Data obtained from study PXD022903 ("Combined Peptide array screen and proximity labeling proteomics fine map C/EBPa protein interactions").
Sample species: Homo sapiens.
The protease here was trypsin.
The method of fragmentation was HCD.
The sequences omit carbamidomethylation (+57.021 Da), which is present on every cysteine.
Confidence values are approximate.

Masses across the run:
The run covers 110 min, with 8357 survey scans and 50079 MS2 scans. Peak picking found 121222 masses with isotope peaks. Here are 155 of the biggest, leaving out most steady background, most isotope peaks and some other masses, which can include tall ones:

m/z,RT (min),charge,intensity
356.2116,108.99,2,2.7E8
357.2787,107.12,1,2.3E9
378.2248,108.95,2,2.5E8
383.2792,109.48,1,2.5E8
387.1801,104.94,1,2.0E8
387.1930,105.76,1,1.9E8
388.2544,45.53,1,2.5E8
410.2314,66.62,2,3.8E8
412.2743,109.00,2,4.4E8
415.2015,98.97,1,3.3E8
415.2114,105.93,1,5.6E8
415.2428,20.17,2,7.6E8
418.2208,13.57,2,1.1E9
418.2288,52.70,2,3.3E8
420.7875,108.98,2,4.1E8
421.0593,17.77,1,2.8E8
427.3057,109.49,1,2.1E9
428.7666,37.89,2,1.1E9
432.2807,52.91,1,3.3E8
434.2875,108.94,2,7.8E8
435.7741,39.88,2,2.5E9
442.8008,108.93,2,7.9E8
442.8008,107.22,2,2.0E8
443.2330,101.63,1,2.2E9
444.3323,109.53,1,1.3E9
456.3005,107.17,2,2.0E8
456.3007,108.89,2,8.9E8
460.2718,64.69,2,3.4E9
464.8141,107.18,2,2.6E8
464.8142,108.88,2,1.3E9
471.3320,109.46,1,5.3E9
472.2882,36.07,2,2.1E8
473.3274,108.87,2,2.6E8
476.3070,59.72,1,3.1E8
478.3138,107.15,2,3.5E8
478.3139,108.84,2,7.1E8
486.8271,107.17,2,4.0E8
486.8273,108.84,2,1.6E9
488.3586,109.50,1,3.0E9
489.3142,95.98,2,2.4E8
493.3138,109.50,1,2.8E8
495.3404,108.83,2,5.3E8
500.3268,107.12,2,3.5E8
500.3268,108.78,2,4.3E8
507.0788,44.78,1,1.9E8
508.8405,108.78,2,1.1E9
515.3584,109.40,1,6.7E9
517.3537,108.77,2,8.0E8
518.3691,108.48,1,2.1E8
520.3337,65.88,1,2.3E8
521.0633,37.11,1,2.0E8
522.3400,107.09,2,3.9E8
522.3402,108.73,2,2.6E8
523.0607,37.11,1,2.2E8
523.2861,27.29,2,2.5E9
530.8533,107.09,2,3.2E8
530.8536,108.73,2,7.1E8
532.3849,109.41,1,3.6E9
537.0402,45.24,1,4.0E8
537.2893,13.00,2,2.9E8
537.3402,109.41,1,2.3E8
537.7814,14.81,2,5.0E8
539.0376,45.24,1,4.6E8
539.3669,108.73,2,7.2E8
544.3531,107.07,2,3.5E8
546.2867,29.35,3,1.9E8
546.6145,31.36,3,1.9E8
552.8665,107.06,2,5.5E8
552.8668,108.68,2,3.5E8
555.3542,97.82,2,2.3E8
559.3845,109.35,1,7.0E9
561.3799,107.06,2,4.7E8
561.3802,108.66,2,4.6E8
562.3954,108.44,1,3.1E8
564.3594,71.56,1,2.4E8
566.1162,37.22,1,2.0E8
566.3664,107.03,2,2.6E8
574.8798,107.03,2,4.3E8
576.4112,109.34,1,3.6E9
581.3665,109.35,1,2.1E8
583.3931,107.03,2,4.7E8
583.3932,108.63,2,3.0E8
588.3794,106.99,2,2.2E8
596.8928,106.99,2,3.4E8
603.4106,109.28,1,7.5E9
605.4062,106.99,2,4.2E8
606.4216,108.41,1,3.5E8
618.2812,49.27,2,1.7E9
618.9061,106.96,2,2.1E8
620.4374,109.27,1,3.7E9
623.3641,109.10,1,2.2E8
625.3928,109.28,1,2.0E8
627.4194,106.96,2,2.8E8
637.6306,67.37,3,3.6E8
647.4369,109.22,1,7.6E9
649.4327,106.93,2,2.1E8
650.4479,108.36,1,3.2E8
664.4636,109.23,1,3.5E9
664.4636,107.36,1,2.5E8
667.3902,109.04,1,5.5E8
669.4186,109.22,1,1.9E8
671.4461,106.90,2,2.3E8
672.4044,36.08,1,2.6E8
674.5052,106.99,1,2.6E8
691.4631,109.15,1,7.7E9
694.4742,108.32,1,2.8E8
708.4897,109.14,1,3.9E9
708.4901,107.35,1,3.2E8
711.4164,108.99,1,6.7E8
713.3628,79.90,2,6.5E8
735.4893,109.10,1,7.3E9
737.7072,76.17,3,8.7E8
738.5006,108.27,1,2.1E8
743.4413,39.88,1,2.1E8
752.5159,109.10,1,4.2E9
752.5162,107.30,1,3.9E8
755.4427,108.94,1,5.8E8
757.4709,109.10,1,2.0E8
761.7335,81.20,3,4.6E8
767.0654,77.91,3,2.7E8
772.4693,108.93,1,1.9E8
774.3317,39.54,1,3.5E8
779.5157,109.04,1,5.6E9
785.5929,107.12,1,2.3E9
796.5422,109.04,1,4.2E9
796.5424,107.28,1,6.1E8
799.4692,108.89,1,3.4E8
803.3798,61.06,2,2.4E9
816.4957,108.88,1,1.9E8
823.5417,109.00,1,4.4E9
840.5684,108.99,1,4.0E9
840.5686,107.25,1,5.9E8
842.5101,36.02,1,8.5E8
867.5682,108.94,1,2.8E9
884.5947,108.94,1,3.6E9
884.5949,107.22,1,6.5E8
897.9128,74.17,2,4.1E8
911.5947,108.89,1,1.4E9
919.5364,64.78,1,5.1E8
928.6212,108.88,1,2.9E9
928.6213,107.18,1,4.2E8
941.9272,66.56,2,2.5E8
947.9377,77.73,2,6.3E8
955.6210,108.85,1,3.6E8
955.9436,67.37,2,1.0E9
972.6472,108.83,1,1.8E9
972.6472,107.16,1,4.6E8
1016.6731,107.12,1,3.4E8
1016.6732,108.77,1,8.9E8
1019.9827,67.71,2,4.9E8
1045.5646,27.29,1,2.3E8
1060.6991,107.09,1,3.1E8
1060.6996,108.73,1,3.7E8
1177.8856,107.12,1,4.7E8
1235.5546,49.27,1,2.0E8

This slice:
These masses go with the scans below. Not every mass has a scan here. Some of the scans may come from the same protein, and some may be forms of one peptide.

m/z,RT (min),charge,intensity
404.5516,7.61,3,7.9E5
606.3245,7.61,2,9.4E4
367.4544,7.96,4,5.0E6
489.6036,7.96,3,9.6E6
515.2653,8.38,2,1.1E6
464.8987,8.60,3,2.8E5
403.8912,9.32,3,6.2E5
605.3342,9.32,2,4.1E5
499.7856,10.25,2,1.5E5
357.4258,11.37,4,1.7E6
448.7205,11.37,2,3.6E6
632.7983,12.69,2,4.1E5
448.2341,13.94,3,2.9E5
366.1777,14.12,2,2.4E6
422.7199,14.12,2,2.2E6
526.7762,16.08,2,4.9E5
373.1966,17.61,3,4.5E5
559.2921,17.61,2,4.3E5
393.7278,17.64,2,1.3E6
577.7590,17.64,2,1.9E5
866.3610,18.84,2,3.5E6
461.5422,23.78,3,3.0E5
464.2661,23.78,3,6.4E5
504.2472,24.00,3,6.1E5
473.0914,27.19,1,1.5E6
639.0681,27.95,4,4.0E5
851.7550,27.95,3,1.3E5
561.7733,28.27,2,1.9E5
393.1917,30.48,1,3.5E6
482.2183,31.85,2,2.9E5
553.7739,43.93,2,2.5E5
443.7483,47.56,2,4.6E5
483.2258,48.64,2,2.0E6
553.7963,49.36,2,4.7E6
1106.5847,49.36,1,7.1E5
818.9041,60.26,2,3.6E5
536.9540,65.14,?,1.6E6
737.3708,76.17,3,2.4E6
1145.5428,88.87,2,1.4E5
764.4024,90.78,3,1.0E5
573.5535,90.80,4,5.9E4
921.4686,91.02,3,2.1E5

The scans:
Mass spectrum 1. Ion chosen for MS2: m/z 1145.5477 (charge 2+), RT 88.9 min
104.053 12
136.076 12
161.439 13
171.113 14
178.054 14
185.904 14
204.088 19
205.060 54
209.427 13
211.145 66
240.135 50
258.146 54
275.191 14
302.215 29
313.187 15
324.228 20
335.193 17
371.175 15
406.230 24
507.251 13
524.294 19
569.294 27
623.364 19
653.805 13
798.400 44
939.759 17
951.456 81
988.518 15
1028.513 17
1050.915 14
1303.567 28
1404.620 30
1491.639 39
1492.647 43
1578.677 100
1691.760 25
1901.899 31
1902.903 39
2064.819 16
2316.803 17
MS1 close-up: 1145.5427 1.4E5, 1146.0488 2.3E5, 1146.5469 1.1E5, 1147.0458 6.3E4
Matched peaks: 104.053 immonium M, 136.076 immonium Y, 171.113 b2, 211.145 internal PL, 240.135 b3-H2O, 258.146 b3, 324.228 internal PLI, 335.193 y3, 371.175 b4-H2O, 406.230 y4, 569.294 y5, 798.400 y8, 951.456 y18++, 1028.513 y10, 1303.567 y12, 1404.620 y13, 1491.639 y14, 1492.647 y14 13C, 1578.677 y15, 1691.760 y16, 1901.899 y18, 1902.903 y18 13C
Hits:
1) VASMPLISSTCDMVSAAYASTK (firm)
Protein: Perilipin-3 (PLIN3, O60664)

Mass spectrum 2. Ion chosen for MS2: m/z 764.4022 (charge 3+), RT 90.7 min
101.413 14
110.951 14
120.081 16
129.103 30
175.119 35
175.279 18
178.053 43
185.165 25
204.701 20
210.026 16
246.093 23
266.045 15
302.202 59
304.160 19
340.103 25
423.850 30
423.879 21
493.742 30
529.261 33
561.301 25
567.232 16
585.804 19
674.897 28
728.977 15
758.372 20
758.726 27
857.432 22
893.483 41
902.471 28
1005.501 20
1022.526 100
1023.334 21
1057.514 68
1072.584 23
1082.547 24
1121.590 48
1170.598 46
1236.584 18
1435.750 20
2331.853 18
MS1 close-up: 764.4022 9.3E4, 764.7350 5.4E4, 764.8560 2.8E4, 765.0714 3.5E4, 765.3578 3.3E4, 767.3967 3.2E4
Matched peaks: 120.081 immonium F, 175.119 y1, 493.742 b9++, 529.261 b10++, 561.301 y9++, 585.804 b11++, 758.372 b7, 758.726 precursor-NH3+++, 857.432 b8, 893.483 y7, 1005.501 y8-NH3, 1022.526 y8, 1057.514 b10, 1121.590 y9, 1170.598 b11
Hits:
1) KSDLEANVEALVEESNFLKR (good)

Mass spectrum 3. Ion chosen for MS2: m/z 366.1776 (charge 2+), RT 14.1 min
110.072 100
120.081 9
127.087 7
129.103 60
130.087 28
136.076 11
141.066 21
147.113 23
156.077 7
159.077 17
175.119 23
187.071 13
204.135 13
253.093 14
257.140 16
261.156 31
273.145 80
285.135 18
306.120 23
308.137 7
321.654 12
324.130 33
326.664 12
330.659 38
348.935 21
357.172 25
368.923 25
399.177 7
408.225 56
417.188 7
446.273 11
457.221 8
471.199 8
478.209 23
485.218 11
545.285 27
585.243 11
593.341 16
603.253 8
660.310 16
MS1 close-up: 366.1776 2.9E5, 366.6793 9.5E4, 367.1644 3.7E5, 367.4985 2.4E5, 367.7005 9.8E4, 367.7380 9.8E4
Matched peaks: 110.072 immonium H, 120.081 immonium F, 129.103 y1-H2O, 130.087 y1-NH3, 147.113 y1, 159.077 a2, 187.071 b2, 204.135 y2, 253.093 internal DH, 257.140 internal HF-CO, 261.156 y3, 273.145 y5++, 285.135 internal HF, 306.120 b3-H2O, 321.654 y6-H2O++, 324.130 b3, 330.659 y6++, 357.172 precursor-H2O++, 399.177 internal HFGG, 408.225 y4, 471.199 b4, 545.285 y5, 585.243 b6, 660.310 y6
Hits:
1) ADHFGGK (firm)
Protein: Putative RNA-binding protein Luc7-like 2 (LUC7L2, Q9Y383) (or a close relative)

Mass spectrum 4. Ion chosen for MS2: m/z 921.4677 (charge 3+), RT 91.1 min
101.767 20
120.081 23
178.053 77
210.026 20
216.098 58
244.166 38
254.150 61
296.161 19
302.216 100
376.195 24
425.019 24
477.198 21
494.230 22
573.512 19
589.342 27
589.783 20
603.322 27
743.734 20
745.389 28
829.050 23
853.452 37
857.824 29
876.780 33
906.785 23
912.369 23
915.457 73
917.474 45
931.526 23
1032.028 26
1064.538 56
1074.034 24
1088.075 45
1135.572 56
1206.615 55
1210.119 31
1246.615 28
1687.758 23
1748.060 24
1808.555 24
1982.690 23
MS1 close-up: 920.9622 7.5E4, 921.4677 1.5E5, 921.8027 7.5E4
Matched peaks: no assignments
Hits: unidentified

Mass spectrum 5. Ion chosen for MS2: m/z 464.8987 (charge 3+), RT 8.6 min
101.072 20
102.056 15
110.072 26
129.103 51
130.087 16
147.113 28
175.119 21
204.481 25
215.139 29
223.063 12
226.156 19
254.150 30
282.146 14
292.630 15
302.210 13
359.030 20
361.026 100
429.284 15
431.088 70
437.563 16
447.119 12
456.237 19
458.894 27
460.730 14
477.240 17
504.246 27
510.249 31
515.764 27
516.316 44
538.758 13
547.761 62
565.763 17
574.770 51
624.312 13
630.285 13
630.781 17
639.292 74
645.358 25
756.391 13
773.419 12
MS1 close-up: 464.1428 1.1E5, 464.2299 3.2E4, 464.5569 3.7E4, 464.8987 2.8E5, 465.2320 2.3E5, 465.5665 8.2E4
Matched peaks: 101.072 a1, 102.056 immonium E, 129.103 y1-H2O, 130.087 y1-NH3, 147.113 y1, 282.146 b3-NH3, 429.284 y4, 458.894 precursor-H2O+++, 460.730 y8++, 504.246 y9++, 515.764 y10-CH4SO++, 516.316 y5, 538.758 y10-H2O++, 547.761 y10++, 645.358 y6, 756.391 y7-NH3, 773.419 y7
Hits:
1) QGISSM[Oxidation]QESGPKK (firm)
Protein: Transcription initiation factor IIE subunit beta (GTF2E2, P29084)

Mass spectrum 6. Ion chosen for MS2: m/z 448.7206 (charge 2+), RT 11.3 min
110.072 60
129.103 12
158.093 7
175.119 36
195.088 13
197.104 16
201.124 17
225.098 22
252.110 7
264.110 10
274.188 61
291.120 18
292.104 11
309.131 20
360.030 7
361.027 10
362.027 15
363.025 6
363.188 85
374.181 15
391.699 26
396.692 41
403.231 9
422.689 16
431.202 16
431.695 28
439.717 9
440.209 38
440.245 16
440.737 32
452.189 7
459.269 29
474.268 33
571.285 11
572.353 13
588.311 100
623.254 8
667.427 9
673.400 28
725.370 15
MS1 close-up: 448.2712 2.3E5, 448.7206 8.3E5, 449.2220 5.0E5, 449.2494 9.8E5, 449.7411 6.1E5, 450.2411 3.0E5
Matched peaks: 110.072 immonium H, 158.093 y1-NH3, 175.119 y1, 195.088 internal GH, 252.110 internal HN, 274.188 y2, 291.120 b3-H2O, 292.104 b3-NH3, 309.131 b3, 363.188 y6++, 391.699 y7++, 403.231 y3, 439.717 precursor-H2O++, 440.209 precursor-NH3++, 452.189 internal HNAE, 474.268 y4, 571.285 y5-NH3, 588.311 y5, 623.254 b6, 725.370 y6
Hits:
1) NGHNAEVR (firm)
Protein: Heterogeneous nuclear ribonucleoproteins A2/B1 (HNRNPA2B1, P22626)

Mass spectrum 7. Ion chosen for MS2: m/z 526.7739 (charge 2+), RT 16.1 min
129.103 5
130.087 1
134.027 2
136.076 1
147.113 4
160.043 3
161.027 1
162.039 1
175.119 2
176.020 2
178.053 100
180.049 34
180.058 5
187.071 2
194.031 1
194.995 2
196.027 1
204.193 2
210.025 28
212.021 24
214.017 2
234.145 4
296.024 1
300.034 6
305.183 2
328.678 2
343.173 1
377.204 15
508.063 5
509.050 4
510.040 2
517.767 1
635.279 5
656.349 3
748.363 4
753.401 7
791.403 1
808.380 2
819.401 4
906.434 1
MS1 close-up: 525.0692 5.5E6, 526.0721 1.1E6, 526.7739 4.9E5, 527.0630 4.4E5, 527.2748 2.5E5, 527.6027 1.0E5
Matched peaks: 129.103 y1-H2O, 130.087 y1-NH3, 136.076 immonium Y, 147.113 y1, 234.145 y2, 305.183 y3, 343.173 b3, 517.767 precursor-H2O++, 635.279 b5, 748.363 b6, 791.403 a7, 808.380 y7-NH3, 819.401 b7, 906.434 b8
Hits:
1) RADYEIASK (good)
Protein: Putative RNA-binding protein Luc7-like 2 (LUC7L2, Q9Y383) (or a close relative)

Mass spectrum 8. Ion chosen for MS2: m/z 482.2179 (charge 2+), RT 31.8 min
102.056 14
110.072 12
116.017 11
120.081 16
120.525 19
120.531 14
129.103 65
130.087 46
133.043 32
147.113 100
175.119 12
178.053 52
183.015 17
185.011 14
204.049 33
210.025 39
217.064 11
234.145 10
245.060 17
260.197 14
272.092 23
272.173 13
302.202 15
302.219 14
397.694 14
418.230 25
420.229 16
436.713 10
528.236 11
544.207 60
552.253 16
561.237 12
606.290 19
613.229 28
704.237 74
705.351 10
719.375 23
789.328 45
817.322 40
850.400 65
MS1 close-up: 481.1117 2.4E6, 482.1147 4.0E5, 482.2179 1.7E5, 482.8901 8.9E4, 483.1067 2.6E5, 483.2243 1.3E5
Matched peaks: 102.056 immonium E, 129.103 y1-H2O, 130.087 y1-NH3, 133.043 immonium C(cam), 147.113 y1, 217.064 a2, 245.060 b2, 260.197 y2, 420.229 y3, 544.207 b5, 606.290 y5, 704.237 b6, 719.375 y6, 789.328 a7, 817.322 b7
Hits:
1) M[Oxidation]D[Dehydrated]LGECLK (good)
Protein: Putative RNA-binding protein Luc7-like 2 (LUC7L2, Q9Y383)

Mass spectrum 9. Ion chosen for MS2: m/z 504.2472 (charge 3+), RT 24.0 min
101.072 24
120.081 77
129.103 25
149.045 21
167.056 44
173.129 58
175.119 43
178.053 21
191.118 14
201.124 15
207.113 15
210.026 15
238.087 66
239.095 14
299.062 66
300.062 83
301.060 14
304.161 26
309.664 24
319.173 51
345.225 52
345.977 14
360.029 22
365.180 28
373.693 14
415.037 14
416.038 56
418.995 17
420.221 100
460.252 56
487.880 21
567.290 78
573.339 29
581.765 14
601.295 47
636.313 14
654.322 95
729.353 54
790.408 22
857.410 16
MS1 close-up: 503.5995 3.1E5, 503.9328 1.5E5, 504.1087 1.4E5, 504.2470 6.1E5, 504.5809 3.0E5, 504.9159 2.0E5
Matched peaks: 101.072 immonium Q, 120.081 immonium F, 173.129 a2, 175.119 y1, 201.124 b2, 319.173 y3, 365.180 b6++, 420.221 y4, 567.290 y5, 601.295 b5, 636.313 y6-H2O, 654.322 y6, 729.353 b6, 857.410 b7
Hits:
1) SLREDQQSFTGSR (firm)
Protein: Linker for activation of T-cells family member 2 (LAT2, Q9GZY6)

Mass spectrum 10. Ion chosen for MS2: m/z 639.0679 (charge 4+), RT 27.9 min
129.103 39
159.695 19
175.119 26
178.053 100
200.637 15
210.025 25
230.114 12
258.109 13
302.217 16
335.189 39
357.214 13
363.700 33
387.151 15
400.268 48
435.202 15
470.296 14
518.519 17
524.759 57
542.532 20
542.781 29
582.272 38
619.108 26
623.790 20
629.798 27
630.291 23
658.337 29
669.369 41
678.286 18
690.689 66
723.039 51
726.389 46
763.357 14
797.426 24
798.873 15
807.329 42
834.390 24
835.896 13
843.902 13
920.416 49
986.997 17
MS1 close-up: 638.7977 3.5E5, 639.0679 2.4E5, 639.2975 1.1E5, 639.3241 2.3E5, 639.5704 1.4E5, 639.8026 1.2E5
Matched peaks: 175.119 y1, 200.637 y3++, 230.114 a2, 258.109 b2, 335.189 y6++, 363.700 y7++, 387.151 b3, 400.268 y3, 542.532 y22++++, 542.781 y22++++ 13C, 658.337 y20+++, 669.369 y6, 690.689 y21+++, 723.039 y22+++, 726.389 y7, 763.357 b14-H2O++, 797.426 y8, 798.873 b15-H2O++, 834.390 b16-H2O++, 986.997 y20++
Hits:
1) QEEPPPGPQRPDQSAAAAGPGDPKR (good)
Protein: Telomerase RNA component interacting RNase (TRIR, Q9BQ61)

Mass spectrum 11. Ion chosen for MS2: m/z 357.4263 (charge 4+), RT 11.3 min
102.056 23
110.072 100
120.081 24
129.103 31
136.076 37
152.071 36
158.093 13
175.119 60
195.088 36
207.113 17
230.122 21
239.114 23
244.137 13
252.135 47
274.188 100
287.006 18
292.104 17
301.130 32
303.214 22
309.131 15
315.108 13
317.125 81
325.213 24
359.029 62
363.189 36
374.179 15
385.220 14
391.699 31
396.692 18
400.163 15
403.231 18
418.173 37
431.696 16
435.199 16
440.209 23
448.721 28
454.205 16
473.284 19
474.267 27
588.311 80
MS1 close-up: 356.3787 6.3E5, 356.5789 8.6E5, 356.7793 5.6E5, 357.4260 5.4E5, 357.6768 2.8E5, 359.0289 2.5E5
Against scan 6, this peptide measures about 530.25 Da heavier. The two peak together, so the shorter may have broken off the longer in the ion source. Shared peaks include that scan's y1, y2, y3, y4, y5, y6++ and y7++.
Matched peaks: 102.056 immonium E, 110.072 immonium H, 136.076 immonium Y, 158.093 y1-NH3, 175.119 y1, 195.088 internal GH, 274.188 y2, 309.131 internal NGH, 317.125 b2, 363.189 y6++, 385.220 y3-H2O, 391.699 y7++, 400.163 b3-H2O, 403.231 y3, 418.173 b3, 440.209 y8-NH3++, 448.721 y8++, 474.267 y4, 588.311 y5
Hits:
1) YH[Oxidation]TINGHNAEVR (fair)
Protein: Heterogeneous nuclear ribonucleoproteins A2/B1 (HNRNPA2B1, P22626), if the peptide is right

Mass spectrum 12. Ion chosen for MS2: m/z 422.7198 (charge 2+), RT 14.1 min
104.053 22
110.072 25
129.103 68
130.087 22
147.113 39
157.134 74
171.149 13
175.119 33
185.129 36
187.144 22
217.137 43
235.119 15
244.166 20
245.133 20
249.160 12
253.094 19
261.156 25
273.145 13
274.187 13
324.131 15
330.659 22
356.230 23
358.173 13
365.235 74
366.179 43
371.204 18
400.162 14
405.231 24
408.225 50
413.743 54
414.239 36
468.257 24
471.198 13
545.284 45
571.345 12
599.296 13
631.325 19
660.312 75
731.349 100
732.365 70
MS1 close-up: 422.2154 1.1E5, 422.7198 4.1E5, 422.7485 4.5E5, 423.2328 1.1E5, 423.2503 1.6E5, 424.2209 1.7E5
Relative to scan 3, this peptide measures about 113.08 Da heavier. The two peak together, so the shorter may have broken off the longer in the ion source. The peaks in common include scan 3's y1, y3, y4, y5, y5++, y6 and y6++.
Matched peaks: 110.072 immonium H, 129.103 y1-H2O, 130.087 y1-NH3, 147.113 y1, 157.134 a2, 185.129 b2, 253.094 internal DH, 261.156 y3, 273.145 y5++, 324.131 internal ADH, 330.659 y6++, 366.179 y7++, 400.162 internal DHF, 408.225 y4, 471.198 internal ADHF, 545.284 y5, 660.312 y6, 731.349 y7
Hits:
1) LADHFGGK (firm)
Protein: Putative RNA-binding protein Luc7-like 2 (LUC7L2, Q9Y383) (or a close relative)

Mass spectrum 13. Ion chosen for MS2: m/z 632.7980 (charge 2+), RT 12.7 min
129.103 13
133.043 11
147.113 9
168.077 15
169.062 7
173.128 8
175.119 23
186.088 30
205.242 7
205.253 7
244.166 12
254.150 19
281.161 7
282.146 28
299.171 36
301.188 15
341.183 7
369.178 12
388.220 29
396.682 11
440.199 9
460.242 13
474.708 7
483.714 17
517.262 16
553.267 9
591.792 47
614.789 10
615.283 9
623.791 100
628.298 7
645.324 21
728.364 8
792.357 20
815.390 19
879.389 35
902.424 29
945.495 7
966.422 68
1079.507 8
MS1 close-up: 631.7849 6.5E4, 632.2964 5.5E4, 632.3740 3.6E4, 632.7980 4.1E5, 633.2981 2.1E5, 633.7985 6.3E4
Relative to scan 5, this peptide measures about 128.09 Da lighter. Shared peaks include that scan's y1. Shifted by that mass, divided by the ion's charge: scan 5's y4 to 301.188 (y3 here), y5 to 388.220 (y4 here), y6 to 517.262 (y5 here), y7 to 645.324 (y6 here), y8++ to 396.682 (y7++ here).
Matched peaks: 129.103 y1-H2O, 147.113 y1, 168.077 b2-H2O, 169.062 b2-NH3, 186.088 b2, 244.166 y2, 281.161 b3-H2O, 282.146 b3-NH3, 299.171 b3, 301.188 y3, 369.178 b4-NH3, 388.220 y4, 396.682 y7++, 440.199 y8++, 474.708 y9-H2O++, 483.714 y9++, 517.262 y5, 623.791 precursor-H2O++, 628.298 y6-NH3, 645.324 y6, 792.357 y7, 815.390 y8-CH4SO, 879.389 y8, 902.424 y9-CH4SO, 966.422 y9, 1079.507 y10
Hits:
1) QGISSM[Oxidation]QESGPK (firm)
Protein: Transcription initiation factor IIE subunit beta (GTF2E2, P29084)

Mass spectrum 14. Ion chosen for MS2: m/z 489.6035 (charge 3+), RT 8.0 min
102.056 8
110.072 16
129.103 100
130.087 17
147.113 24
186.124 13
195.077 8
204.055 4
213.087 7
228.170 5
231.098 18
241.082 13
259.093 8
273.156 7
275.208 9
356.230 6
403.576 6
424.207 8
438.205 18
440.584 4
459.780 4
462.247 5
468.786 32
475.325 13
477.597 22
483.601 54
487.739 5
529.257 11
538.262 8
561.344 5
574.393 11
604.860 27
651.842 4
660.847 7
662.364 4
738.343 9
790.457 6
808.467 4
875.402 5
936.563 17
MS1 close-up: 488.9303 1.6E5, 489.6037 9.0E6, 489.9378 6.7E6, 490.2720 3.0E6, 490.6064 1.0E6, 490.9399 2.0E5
Matched peaks: 102.056 a1, 110.072 immonium H, 129.103 y1-H2O, 130.087 y1-NH3, 147.113 y1, 186.124 internal GK, 228.170 internal VK, 231.098 a2, 241.082 b2-H2O, 259.093 b2, 273.156 internal SGK, 275.208 y2, 356.230 y6++, 403.576 y12+++, 438.205 b9-H2O++, 459.780 y9-H2O++, 462.247 internal PGAHV, 468.786 y9++, 475.325 y4, 483.601 precursor-H2O+++, 487.739 b10-H2O++, 538.262 b11-H2O++, 561.344 y11++, 574.393 y5, 604.860 y12++, 651.842 b13-H2O++, 660.847 b13++, 738.343 b8-H2O, 875.402 b9-H2O, 936.563 y9
Hits:
1) EESGKPGAHVTVKK (firm)
Protein: Heterogeneous nuclear ribonucleoproteins A2/B1 (HNRNPA2B1, P22626)

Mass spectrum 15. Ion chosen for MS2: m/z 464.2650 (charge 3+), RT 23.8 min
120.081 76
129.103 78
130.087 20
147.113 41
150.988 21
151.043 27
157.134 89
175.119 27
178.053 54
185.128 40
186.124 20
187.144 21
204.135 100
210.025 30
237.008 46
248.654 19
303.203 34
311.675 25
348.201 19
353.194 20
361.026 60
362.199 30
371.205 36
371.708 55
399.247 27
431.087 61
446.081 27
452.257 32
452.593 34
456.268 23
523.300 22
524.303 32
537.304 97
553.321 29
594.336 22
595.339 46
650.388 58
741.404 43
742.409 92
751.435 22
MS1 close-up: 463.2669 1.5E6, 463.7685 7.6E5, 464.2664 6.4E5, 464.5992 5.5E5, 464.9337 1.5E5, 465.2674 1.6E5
Matched peaks: 120.081 immonium F, 129.103 y1-H2O, 130.087 y1-NH3, 147.113 y1, 186.124 y2-H2O, 204.135 y2, 248.654 b5++, 303.203 y3, 311.675 b7-H2O++, 362.199 b8-H2O++, 371.205 b8++, 399.247 b4, 537.304 y5, 553.321 b6, 594.336 b12++, 650.388 y6, 741.404 b8, 751.435 y7
Hits:
1) RKGGPGSTLSFVGK (firm)
Protein: Telomerase RNA component interacting RNase (TRIR, Q9BQ61)

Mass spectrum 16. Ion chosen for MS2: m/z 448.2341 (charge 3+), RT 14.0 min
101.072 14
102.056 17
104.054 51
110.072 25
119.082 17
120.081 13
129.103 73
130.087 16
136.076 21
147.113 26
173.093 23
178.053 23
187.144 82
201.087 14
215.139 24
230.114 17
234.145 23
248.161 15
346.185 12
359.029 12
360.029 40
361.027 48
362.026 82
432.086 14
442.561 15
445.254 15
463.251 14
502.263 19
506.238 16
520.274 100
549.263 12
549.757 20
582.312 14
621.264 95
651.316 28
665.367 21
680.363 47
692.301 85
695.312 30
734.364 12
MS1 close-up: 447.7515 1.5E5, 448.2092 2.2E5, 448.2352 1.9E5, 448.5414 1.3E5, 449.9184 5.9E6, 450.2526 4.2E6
Matched peaks: 101.072 immonium Q, 102.056 immonium E, 110.072 immonium H, 120.081 immonium F, 346.185 y3, 442.561 precursor-NH3+++, 445.254 y4, 549.263 y9-H2O++, 549.757 y9-NH3++, 582.312 y5
Hits:
1) KVQEFEHVNGR (good)
Protein: Chromodomain-helicase-DNA-binding protein 4 (CHD4, Q14839)
Another precursor seems to contribute: ARDYDAMGSQTK [z=3] - 147.113 y1, 248.161 y2, 463.251 y4, 506.238 b4, 520.274 y5, 621.264 b5, 651.316 y6, 692.301 b6

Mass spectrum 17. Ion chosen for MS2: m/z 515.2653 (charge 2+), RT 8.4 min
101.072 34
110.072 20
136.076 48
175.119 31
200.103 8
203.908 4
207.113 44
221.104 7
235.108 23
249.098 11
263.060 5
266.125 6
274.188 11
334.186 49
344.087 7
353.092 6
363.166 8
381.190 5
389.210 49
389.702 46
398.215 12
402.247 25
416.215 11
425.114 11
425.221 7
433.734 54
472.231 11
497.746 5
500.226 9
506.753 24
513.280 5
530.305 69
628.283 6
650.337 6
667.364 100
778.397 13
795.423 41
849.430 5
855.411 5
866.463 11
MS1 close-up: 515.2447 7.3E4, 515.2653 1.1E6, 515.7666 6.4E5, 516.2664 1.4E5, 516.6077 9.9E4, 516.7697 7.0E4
Matched peaks: 101.072 immonium Q, 110.072 immonium H, 136.076 immonium Y, 175.119 y1, 200.103 internal AQ, 207.113 a2, 235.108 b2, 266.125 internal QH, 274.188 y2, 334.186 y5++, 363.166 b3, 389.702 y6-NH3++, 398.215 y6++, 402.247 y3, 425.221 y7-NH3++, 433.734 y7++, 472.231 a4, 500.226 b4, 506.753 precursor-NH3++, 513.280 y4-NH3, 530.305 y4, 628.283 b5, 650.337 y5-NH3, 667.364 y5, 778.397 y6-NH3, 795.423 y6, 849.430 y7-NH3, 855.411 b7, 866.463 y7
Hits:
1) YAQHQQVR (firm)
Protein: Small ribosomal subunit protein eS1 (RPS3A, P61247)

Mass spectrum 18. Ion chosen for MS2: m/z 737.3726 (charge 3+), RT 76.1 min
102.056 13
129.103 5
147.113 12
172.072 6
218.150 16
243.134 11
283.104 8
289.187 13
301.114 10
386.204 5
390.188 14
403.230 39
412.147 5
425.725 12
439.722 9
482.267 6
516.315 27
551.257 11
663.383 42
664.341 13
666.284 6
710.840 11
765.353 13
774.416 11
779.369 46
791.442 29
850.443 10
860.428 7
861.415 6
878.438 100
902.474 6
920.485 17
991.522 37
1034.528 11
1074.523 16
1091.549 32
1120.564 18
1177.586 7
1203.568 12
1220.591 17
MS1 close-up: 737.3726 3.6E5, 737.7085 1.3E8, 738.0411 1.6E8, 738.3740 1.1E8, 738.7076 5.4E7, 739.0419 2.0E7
Matched peaks: 102.056 immonium E, 129.103 y1-H2O, 147.113 y1, 765.353 b7, 850.443 a8, 860.428 b8-H2O, 861.415 b8-NH3, 878.438 b8, 991.522 b9, 1120.564 b10
Hits:
1) TAFTSEQLLELEKEFHCK (fair)
Protein: Homeobox protein GBX-1 (GBX1, Q14549) (or a close relative), if the peptide is right

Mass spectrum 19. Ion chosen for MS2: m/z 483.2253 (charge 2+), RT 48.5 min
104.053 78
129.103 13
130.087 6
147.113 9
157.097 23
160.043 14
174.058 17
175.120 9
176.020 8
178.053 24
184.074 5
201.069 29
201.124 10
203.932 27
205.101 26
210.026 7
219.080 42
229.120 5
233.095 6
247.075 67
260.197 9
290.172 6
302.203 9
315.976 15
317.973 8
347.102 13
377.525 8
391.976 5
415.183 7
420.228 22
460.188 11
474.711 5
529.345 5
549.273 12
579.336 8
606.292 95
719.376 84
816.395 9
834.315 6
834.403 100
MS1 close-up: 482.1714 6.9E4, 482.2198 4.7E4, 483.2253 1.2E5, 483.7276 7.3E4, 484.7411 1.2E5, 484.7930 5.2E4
Against scan 8, this peptide measures about 2.01 Da heavier. Recurring here: that scan's y1, y2, y3, y5 and y6. Moved by the same mass: scan 8's b2 to 247.075.
Matched peaks: 104.053 immonium M, 129.103 y1-H2O, 130.087 y1-NH3, 147.113 y1, 201.124 internal DL-CO, 219.080 a2, 229.120 internal DL, 247.075 b2, 260.197 y2, 347.102 internal GEC, 415.183 internal DLGE, 420.228 y3, 460.188 internal LGEC, 474.711 precursor-NH3++, 549.273 y4, 606.292 y5, 719.376 y6, 816.395 y7-H2O, 834.403 y7
Hits:
1) MDLGECLK (firm)
Protein: Putative RNA-binding protein Luc7-like 2 (LUC7L2, Q9Y383)

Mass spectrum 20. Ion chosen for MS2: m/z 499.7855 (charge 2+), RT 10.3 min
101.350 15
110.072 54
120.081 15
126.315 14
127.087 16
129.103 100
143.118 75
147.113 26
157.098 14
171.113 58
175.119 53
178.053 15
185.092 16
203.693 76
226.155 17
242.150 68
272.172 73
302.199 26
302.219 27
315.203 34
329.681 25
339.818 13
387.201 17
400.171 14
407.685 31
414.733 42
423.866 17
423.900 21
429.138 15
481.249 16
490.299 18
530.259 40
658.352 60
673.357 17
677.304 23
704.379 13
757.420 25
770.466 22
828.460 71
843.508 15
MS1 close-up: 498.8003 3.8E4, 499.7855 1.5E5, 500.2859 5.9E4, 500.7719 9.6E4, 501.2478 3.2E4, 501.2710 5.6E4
Matched peaks: 143.118 a2, 171.113 b2, 175.119 y1, 226.155 b5-H2O++, 242.150 b3, 272.172 y2, 329.681 y5++, 414.733 y7++, 530.259 y4, 658.352 y5, 757.420 y6, 828.460 y7
Hits:
1) AVAVKEEPR (firm)
Protein: CCAAT/enhancer-binding protein epsilon (CEBPE, Q15744)

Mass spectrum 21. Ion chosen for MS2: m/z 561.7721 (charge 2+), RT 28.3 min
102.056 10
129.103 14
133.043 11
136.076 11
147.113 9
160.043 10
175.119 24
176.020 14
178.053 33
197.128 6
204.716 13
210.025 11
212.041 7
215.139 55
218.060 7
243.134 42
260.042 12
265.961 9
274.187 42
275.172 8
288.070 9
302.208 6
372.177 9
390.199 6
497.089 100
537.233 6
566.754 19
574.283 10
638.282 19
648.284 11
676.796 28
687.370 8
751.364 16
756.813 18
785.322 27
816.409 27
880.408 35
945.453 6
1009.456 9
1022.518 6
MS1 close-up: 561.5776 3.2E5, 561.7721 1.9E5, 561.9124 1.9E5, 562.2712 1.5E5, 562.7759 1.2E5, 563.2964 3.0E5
Matched peaks: 102.056 immonium E, 129.103 y1-H2O, 147.113 y1, 215.139 a2, 243.134 b2, 275.172 y3, 372.177 b3, 390.199 y4, 537.233 y5, 574.283 y6-CH4SO, 638.282 y6, 687.370 y7-CH4SO, 751.364 y7, 816.409 y8-CH4SO, 880.408 y8, 945.453 y9-CH4SO, 1009.456 y9
Hits:
1) LEELTM[Oxidation]DGAK (firm)
Protein: Nucleolar protein 56 (NOP56, O00567)

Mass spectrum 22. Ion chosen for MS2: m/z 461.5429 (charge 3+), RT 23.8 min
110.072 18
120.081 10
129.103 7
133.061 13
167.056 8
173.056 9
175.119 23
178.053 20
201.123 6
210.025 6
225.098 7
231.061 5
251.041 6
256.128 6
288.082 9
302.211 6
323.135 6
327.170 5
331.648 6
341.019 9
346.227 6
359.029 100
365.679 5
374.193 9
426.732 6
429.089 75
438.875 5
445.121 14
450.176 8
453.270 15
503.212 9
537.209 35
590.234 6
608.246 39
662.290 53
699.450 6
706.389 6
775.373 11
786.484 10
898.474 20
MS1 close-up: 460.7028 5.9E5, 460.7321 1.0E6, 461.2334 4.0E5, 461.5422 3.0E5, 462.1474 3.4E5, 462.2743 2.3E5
Matched peaks: 120.081 immonium F, 175.119 y1, 323.135 b5-NH3++, 331.648 b5++, 450.176 y3, 537.209 y4, 590.234 y5-H2O, 608.246 y5, 662.290 b5, 775.373 b6
Hits:
1) FRDQDLASCDR (firm)
Protein: Putative RNA-binding protein Luc7-like 2 (LUC7L2, Q9Y383)

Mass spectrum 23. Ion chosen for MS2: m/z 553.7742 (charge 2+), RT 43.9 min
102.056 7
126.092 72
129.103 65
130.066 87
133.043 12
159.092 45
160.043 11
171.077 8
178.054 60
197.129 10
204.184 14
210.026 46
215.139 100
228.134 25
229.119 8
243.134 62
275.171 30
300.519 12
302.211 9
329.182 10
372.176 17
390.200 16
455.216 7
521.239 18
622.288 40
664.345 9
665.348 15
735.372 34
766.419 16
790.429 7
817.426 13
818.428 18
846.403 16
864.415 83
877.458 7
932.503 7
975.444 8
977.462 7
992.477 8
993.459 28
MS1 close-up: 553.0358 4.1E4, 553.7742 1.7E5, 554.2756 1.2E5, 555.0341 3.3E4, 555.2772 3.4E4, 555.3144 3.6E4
Compared with scan 21, the neutral mass is about 16.00 Da lighter. Recurring here: that scan's b2, b3, y3 and y4. Shifted by that mass: scan 21's y5 to 521.239, y6 to 622.288, y7 to 735.372, y8 to 864.415, y9 to 993.459.
Matched peaks: 102.056 immonium E, 129.103 y1-H2O, 215.139 a2, 243.134 b2, 275.171 y3, 372.176 b3, 390.200 y4, 521.239 y5, 622.288 y6, 735.372 y7, 846.403 y8-H2O, 864.415 y8, 975.444 y9-H2O, 993.459 y9
Hits:
1) LEELTMDGAK (firm)
Protein: Nucleolar protein 56 (NOP56, O00567)

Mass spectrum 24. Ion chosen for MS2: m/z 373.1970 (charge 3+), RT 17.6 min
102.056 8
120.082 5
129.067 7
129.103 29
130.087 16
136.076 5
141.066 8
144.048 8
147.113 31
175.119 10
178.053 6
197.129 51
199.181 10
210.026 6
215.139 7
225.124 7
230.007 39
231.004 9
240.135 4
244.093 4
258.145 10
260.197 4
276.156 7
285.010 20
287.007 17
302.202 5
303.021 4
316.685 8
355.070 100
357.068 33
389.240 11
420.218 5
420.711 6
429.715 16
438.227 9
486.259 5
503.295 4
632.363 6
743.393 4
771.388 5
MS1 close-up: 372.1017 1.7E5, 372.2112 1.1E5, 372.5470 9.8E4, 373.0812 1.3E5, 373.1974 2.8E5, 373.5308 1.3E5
Matched peaks: 102.056 a1, 129.103 y1-H2O, 130.087 y1-NH3, 147.113 y1, 215.139 a2, 225.124 b2-H2O, 258.145 y2-H2O, 276.156 y2, 316.685 y5++, 389.240 y3, 429.715 y7-NH3++, 438.227 y7++, 486.259 y8-NH3++, 632.363 y5, 743.393 y6-H2O
Hits:
1) ELNEDKLEK (firm)
Protein: Nucleolar protein 56 (NOP56, O00567)

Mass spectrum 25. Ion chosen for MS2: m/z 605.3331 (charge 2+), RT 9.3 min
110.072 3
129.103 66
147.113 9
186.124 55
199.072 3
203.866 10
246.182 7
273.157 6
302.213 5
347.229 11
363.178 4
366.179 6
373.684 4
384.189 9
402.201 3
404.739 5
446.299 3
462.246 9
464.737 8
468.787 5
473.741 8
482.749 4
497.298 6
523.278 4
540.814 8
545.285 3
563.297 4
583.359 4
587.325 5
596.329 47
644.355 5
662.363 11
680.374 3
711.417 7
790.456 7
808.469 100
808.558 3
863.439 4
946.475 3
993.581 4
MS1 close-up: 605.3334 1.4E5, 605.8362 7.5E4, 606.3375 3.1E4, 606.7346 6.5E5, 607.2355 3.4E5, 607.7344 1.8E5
Matched peaks: 110.072 immonium H, 129.103 y1-H2O, 147.113 y1, 186.124 internal GK, 199.072 b2-H2O, 246.182 y2, 273.157 internal SGK, 347.229 y3, 363.178 internal PGAH, 373.684 b8-H2O++, 384.189 b4-H2O, 402.201 b4, 404.739 y8++, 446.299 y4, 462.246 internal PGAHV, 468.787 y9++, 473.741 b10-H2O++, 482.749 b10++, 497.298 y10++, 523.278 b11-H2O++, 540.814 y11++, 563.297 internal PGAHVT, 583.359 y5, 596.329 precursor-H2O++, 711.417 y7, 790.456 y8-H2O, 808.469 y8, 863.439 b9, 946.475 b10-H2O, 993.581 y10
Hits:
1) ESGKPGAHVTVK (firm)
Protein: Heterogeneous nuclear ribonucleoproteins A2/B1 (HNRNPA2B1, P22626)

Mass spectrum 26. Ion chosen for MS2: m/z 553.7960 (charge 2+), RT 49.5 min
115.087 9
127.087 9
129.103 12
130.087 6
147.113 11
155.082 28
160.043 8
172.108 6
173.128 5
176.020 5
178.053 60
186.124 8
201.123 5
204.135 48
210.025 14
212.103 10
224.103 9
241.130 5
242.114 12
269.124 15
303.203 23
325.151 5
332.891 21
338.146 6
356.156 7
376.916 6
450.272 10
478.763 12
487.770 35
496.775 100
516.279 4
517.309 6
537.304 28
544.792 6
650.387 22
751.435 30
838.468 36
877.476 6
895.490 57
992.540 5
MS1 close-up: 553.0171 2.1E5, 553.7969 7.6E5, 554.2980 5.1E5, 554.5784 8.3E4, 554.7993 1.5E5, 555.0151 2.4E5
Relative to scan 15, the neutral mass is about 284.20 Da lighter. Recurring here: that scan's y1, y2, y3, y5, y6 and y7. Shifted by that mass: scan 15's b6 to 269.124 (b4 here).
Matched peaks: 127.087 internal GP-CO, 129.103 y1-H2O, 130.087 y1-NH3, 147.113 y1, 155.082 internal GP, 173.128 internal LS-CO, 186.124 y2-H2O, 201.123 internal LS, 204.135 y2, 212.103 b3, 224.103 internal PGS-H2O, 241.130 a4, 242.114 internal PGS, 269.124 b4, 303.203 y3, 338.146 b5-H2O, 356.156 b5, 450.272 y4, 487.770 y10-H2O++, 496.775 y10++, 516.279 y11-H2O++, 537.304 y5, 544.792 precursor-H2O++, 650.387 y6, 751.435 y7, 838.468 y8, 877.476 y9-H2O, 895.490 y9, 992.540 y10
Hits:
1) GGPGSTLSFVGK (firm)
Protein: Telomerase RNA component interacting RNase (TRIR, Q9BQ61)

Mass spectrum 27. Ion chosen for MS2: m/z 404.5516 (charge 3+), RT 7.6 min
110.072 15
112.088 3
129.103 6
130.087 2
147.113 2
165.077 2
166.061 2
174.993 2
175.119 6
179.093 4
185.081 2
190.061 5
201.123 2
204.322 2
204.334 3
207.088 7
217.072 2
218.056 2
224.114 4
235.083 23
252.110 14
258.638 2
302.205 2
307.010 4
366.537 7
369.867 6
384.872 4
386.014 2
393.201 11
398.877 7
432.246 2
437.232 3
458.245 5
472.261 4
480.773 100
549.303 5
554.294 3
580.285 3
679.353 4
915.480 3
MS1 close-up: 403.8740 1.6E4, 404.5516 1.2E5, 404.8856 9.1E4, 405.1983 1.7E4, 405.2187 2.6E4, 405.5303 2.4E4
Matched peaks: 110.072 immonium H, 112.088 immonium R-NH3, 175.119 y1, 224.114 a2, 235.083 b2-NH3, 252.110 b2, 258.638 b4-NH3++, 366.537 y8+++, 398.877 precursor-NH3+++, 432.246 y6++, 472.261 y7-NH3++, 480.773 y7++, 549.303 y8++, 580.285 y4, 679.353 y5
Hits:
1) NHPR[Dimethyl]VYQNR (good)
Protein: Thyroid hormone receptor-associated protein 3 (THRAP3, Q9Y2W1)

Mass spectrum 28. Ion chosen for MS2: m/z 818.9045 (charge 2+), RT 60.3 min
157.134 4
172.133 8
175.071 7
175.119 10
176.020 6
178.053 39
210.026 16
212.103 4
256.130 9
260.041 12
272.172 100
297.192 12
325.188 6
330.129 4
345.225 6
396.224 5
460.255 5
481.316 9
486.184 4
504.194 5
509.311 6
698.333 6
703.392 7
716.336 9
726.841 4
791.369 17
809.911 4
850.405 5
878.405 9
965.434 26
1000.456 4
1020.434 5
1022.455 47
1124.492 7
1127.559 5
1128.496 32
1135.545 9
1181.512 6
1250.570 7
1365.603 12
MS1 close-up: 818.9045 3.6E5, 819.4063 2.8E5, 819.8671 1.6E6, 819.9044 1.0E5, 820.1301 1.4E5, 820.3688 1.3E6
Matched peaks: 157.134 a2, 175.071 internal SS, 175.119 y1, 212.103 internal GPG, 272.172 y2, 325.188 internal LGPG, 396.224 b5, 481.316 a6, 509.311 b6, 698.333 y13++, 726.841 y14++, 791.369 y7, 878.405 y8, 965.434 y9, 1128.496 y10
Hits:
1) ALGPGIYSSPGSYDPR (firm)
Protein: CCAAT/enhancer-binding protein epsilon (CEBPE, Q15744)

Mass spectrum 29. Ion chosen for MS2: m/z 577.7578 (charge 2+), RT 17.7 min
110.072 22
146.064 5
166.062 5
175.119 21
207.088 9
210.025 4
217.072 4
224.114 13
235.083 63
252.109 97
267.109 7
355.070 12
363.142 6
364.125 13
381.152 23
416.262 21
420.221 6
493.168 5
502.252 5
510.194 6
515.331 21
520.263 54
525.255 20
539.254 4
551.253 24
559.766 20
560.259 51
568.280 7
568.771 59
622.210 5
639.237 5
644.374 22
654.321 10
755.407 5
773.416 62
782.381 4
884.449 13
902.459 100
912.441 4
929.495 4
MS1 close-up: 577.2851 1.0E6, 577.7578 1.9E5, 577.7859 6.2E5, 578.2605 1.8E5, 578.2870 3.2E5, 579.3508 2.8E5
Compared with scan 9, this peptide measures about 356.22 Da lighter. Recurring here: scan 9's y1, y4 and y6.
Matched peaks: 175.119 y1, 420.221 y4, 654.321 y6, 782.381 y7
Hits:
1) EDQQSFTGSR (good)
Protein: Linker for activation of T-cells family member 2 (LAT2, Q9GZY6)

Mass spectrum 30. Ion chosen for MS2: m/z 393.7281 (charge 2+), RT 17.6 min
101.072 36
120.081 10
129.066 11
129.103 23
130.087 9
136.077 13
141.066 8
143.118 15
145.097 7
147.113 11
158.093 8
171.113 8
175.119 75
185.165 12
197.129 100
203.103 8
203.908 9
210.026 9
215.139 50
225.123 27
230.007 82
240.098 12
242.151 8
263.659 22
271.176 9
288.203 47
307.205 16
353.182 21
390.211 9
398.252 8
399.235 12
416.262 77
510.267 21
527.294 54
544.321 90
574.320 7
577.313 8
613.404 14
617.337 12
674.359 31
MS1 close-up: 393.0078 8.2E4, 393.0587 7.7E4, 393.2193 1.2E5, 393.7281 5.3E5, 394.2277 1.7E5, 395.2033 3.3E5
Matched peaks: 101.072 immonium Q, 129.066 internal GA, 143.118 internal IG-CO, 158.093 y1-NH3, 171.113 internal IG, 175.119 y1, 215.139 a2, 225.123 b2-H2O, 242.151 internal QL, 271.176 y2-NH3, 288.203 y2, 353.182 b4-H2O, 398.252 y3-H2O, 399.235 y3-NH3, 416.262 y3, 527.294 y5-NH3, 544.321 y5
Hits:
1) EIGAQLR (fair)
Protein: Bcl-2-binding component 3, isoforms 1/2 (BBC3, Q9BXH1), if the peptide is right

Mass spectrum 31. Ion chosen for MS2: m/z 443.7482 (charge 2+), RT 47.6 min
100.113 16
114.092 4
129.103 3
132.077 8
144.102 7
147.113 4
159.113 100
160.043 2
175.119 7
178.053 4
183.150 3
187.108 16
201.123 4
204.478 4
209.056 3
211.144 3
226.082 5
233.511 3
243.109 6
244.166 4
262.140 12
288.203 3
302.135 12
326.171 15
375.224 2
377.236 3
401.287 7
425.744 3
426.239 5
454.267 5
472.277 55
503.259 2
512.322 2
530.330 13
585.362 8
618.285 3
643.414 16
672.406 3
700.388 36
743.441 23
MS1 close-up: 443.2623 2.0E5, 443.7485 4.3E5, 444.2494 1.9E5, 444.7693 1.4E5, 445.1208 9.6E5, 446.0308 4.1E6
Matched peaks: 129.103 y1-H2O, 147.113 y1, 159.113 a2, 183.150 internal IP-CO, 187.108 b2, 211.144 internal IP, 262.140 y2, 302.135 b3, 326.171 internal DIP, 375.224 y3, 454.267 y4-H2O, 472.277 y4, 585.362 y5, 700.388 y6
Hits:
1) SVDIPLDK (firm)
Protein: Large ribosomal subunit protein eL27 (RPL27, P61353)

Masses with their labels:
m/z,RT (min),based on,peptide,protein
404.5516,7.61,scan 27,NHPR[Dimethyl]VYQNR,THRAP3
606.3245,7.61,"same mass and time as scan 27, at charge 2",NHPR[Dimethyl]VYQNR,THRAP3
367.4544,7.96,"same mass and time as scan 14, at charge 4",EESGKPGAHVTVKK,HNRNPA2B1
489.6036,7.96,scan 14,EESGKPGAHVTVKK,HNRNPA2B1
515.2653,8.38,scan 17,YAQHQQVR,RPS3A
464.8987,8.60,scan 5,QGISSM[Oxidation]QESGPKK,GTF2E2
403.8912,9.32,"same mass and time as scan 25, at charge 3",ESGKPGAHVTVK,HNRNPA2B1
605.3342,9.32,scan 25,ESGKPGAHVTVK,HNRNPA2B1
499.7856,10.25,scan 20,AVAVKEEPR,CEBPE
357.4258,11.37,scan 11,YH[Oxidation]TINGHNAEVR (uncertain),"HNRNPA2B1, if the peptide is right"
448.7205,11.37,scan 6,NGHNAEVR,HNRNPA2B1
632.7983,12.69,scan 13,QGISSM[Oxidation]QESGPK,GTF2E2
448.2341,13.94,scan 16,KVQEFEHVNGR,CHD4
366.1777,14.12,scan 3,ADHFGGK,LUC7L2 (or a close relative)
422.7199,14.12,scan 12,LADHFGGK,LUC7L2 (or a close relative)
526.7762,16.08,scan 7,RADYEIASK,LUC7L2 (or a close relative)
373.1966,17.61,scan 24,ELNEDKLEK,NOP56
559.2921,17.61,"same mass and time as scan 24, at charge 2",ELNEDKLEK,NOP56
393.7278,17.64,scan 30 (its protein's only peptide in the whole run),EIGAQLR (uncertain),"BBC3, if the peptide is right (rests on one peptide)"
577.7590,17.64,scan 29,EDQQSFTGSR,LAT2
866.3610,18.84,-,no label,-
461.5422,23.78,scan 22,FRDQDLASCDR,LUC7L2
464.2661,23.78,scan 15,RKGGPGSTLSFVGK,TRIR
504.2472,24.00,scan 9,SLREDQQSFTGSR,LAT2
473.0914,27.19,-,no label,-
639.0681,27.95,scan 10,QEEPPPGPQRPDQSAAAAGPGDPKR,TRIR
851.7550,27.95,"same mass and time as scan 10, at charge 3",QEEPPPGPQRPDQSAAAAGPGDPKR,TRIR
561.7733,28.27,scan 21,LEELTM[Oxidation]DGAK,NOP56
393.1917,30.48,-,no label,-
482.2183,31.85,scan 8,M[Oxidation]D[Dehydrated]LGECLK,LUC7L2
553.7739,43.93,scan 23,LEELTMDGAK,NOP56
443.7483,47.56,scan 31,SVDIPLDK,RPL27
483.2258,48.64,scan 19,MDLGECLK,LUC7L2
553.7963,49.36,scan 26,GGPGSTLSFVGK,TRIR
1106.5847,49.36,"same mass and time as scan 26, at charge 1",GGPGSTLSFVGK,TRIR
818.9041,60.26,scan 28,ALGPGIYSSPGSYDPR,CEBPE
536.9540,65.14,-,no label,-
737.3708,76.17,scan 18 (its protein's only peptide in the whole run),TAFTSEQLLELEKEFHCK (uncertain),"GBX1 (or a close relative), if the peptide is right (rests on one peptide)"
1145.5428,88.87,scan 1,VASMPLISSTCDMVSAAYASTK,PLIN3
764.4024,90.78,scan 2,KSDLEANVEALVEESNFLKR,-
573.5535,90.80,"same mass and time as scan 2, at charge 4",KSDLEANVEALVEESNFLKR,-
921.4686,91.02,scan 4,no label,-

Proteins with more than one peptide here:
- Scans 3, 7, 8, 12, 19 and 22: 5 peptides of Putative RNA-binding protein Luc7-like 2 (LUC7L2, Q9Y383). These scans cover residues 54-61, 68-76, 206-213 and 340-350 of its 392 residues. 3 of the peptides could also come from a close relative.
- Scans 5 and 13: 2 peptides of Transcription initiation factor IIE subunit beta (GTF2E2, P29084). These scans cover residues 240-252 of its 291 residues.
- Scans 6, 14 and 25: 3 peptides of Heterogeneous nuclear ribonucleoproteins A2/B1 (HNRNPA2B1, P22626). These scans cover residues 100-113 and 178-185 of its 353 residues. Scan 11 may belong here too.
- Scans 9 and 29: 2 peptides of Linker for activation of T-cells family member 2 (LAT2, Q9GZY6). These scans cover residues 44-56 of its 243 residues.
- Scans 10, 15 and 26: 3 peptides of Telomerase RNA component interacting RNase (TRIR, Q9BQ61). These scans cover residues 81-118 of its 176 residues.
- Scans 20 and 28: 2 peptides of CCAAT/enhancer-binding protein epsilon (CEBPE, Q15744). These scans cover residues 101-125 of its 281 residues.
- Scans 21, 23 and 24: 2 peptides of Nucleolar protein 56 (NOP56, O00567). These scans cover residues 222-240 of its 594 residues.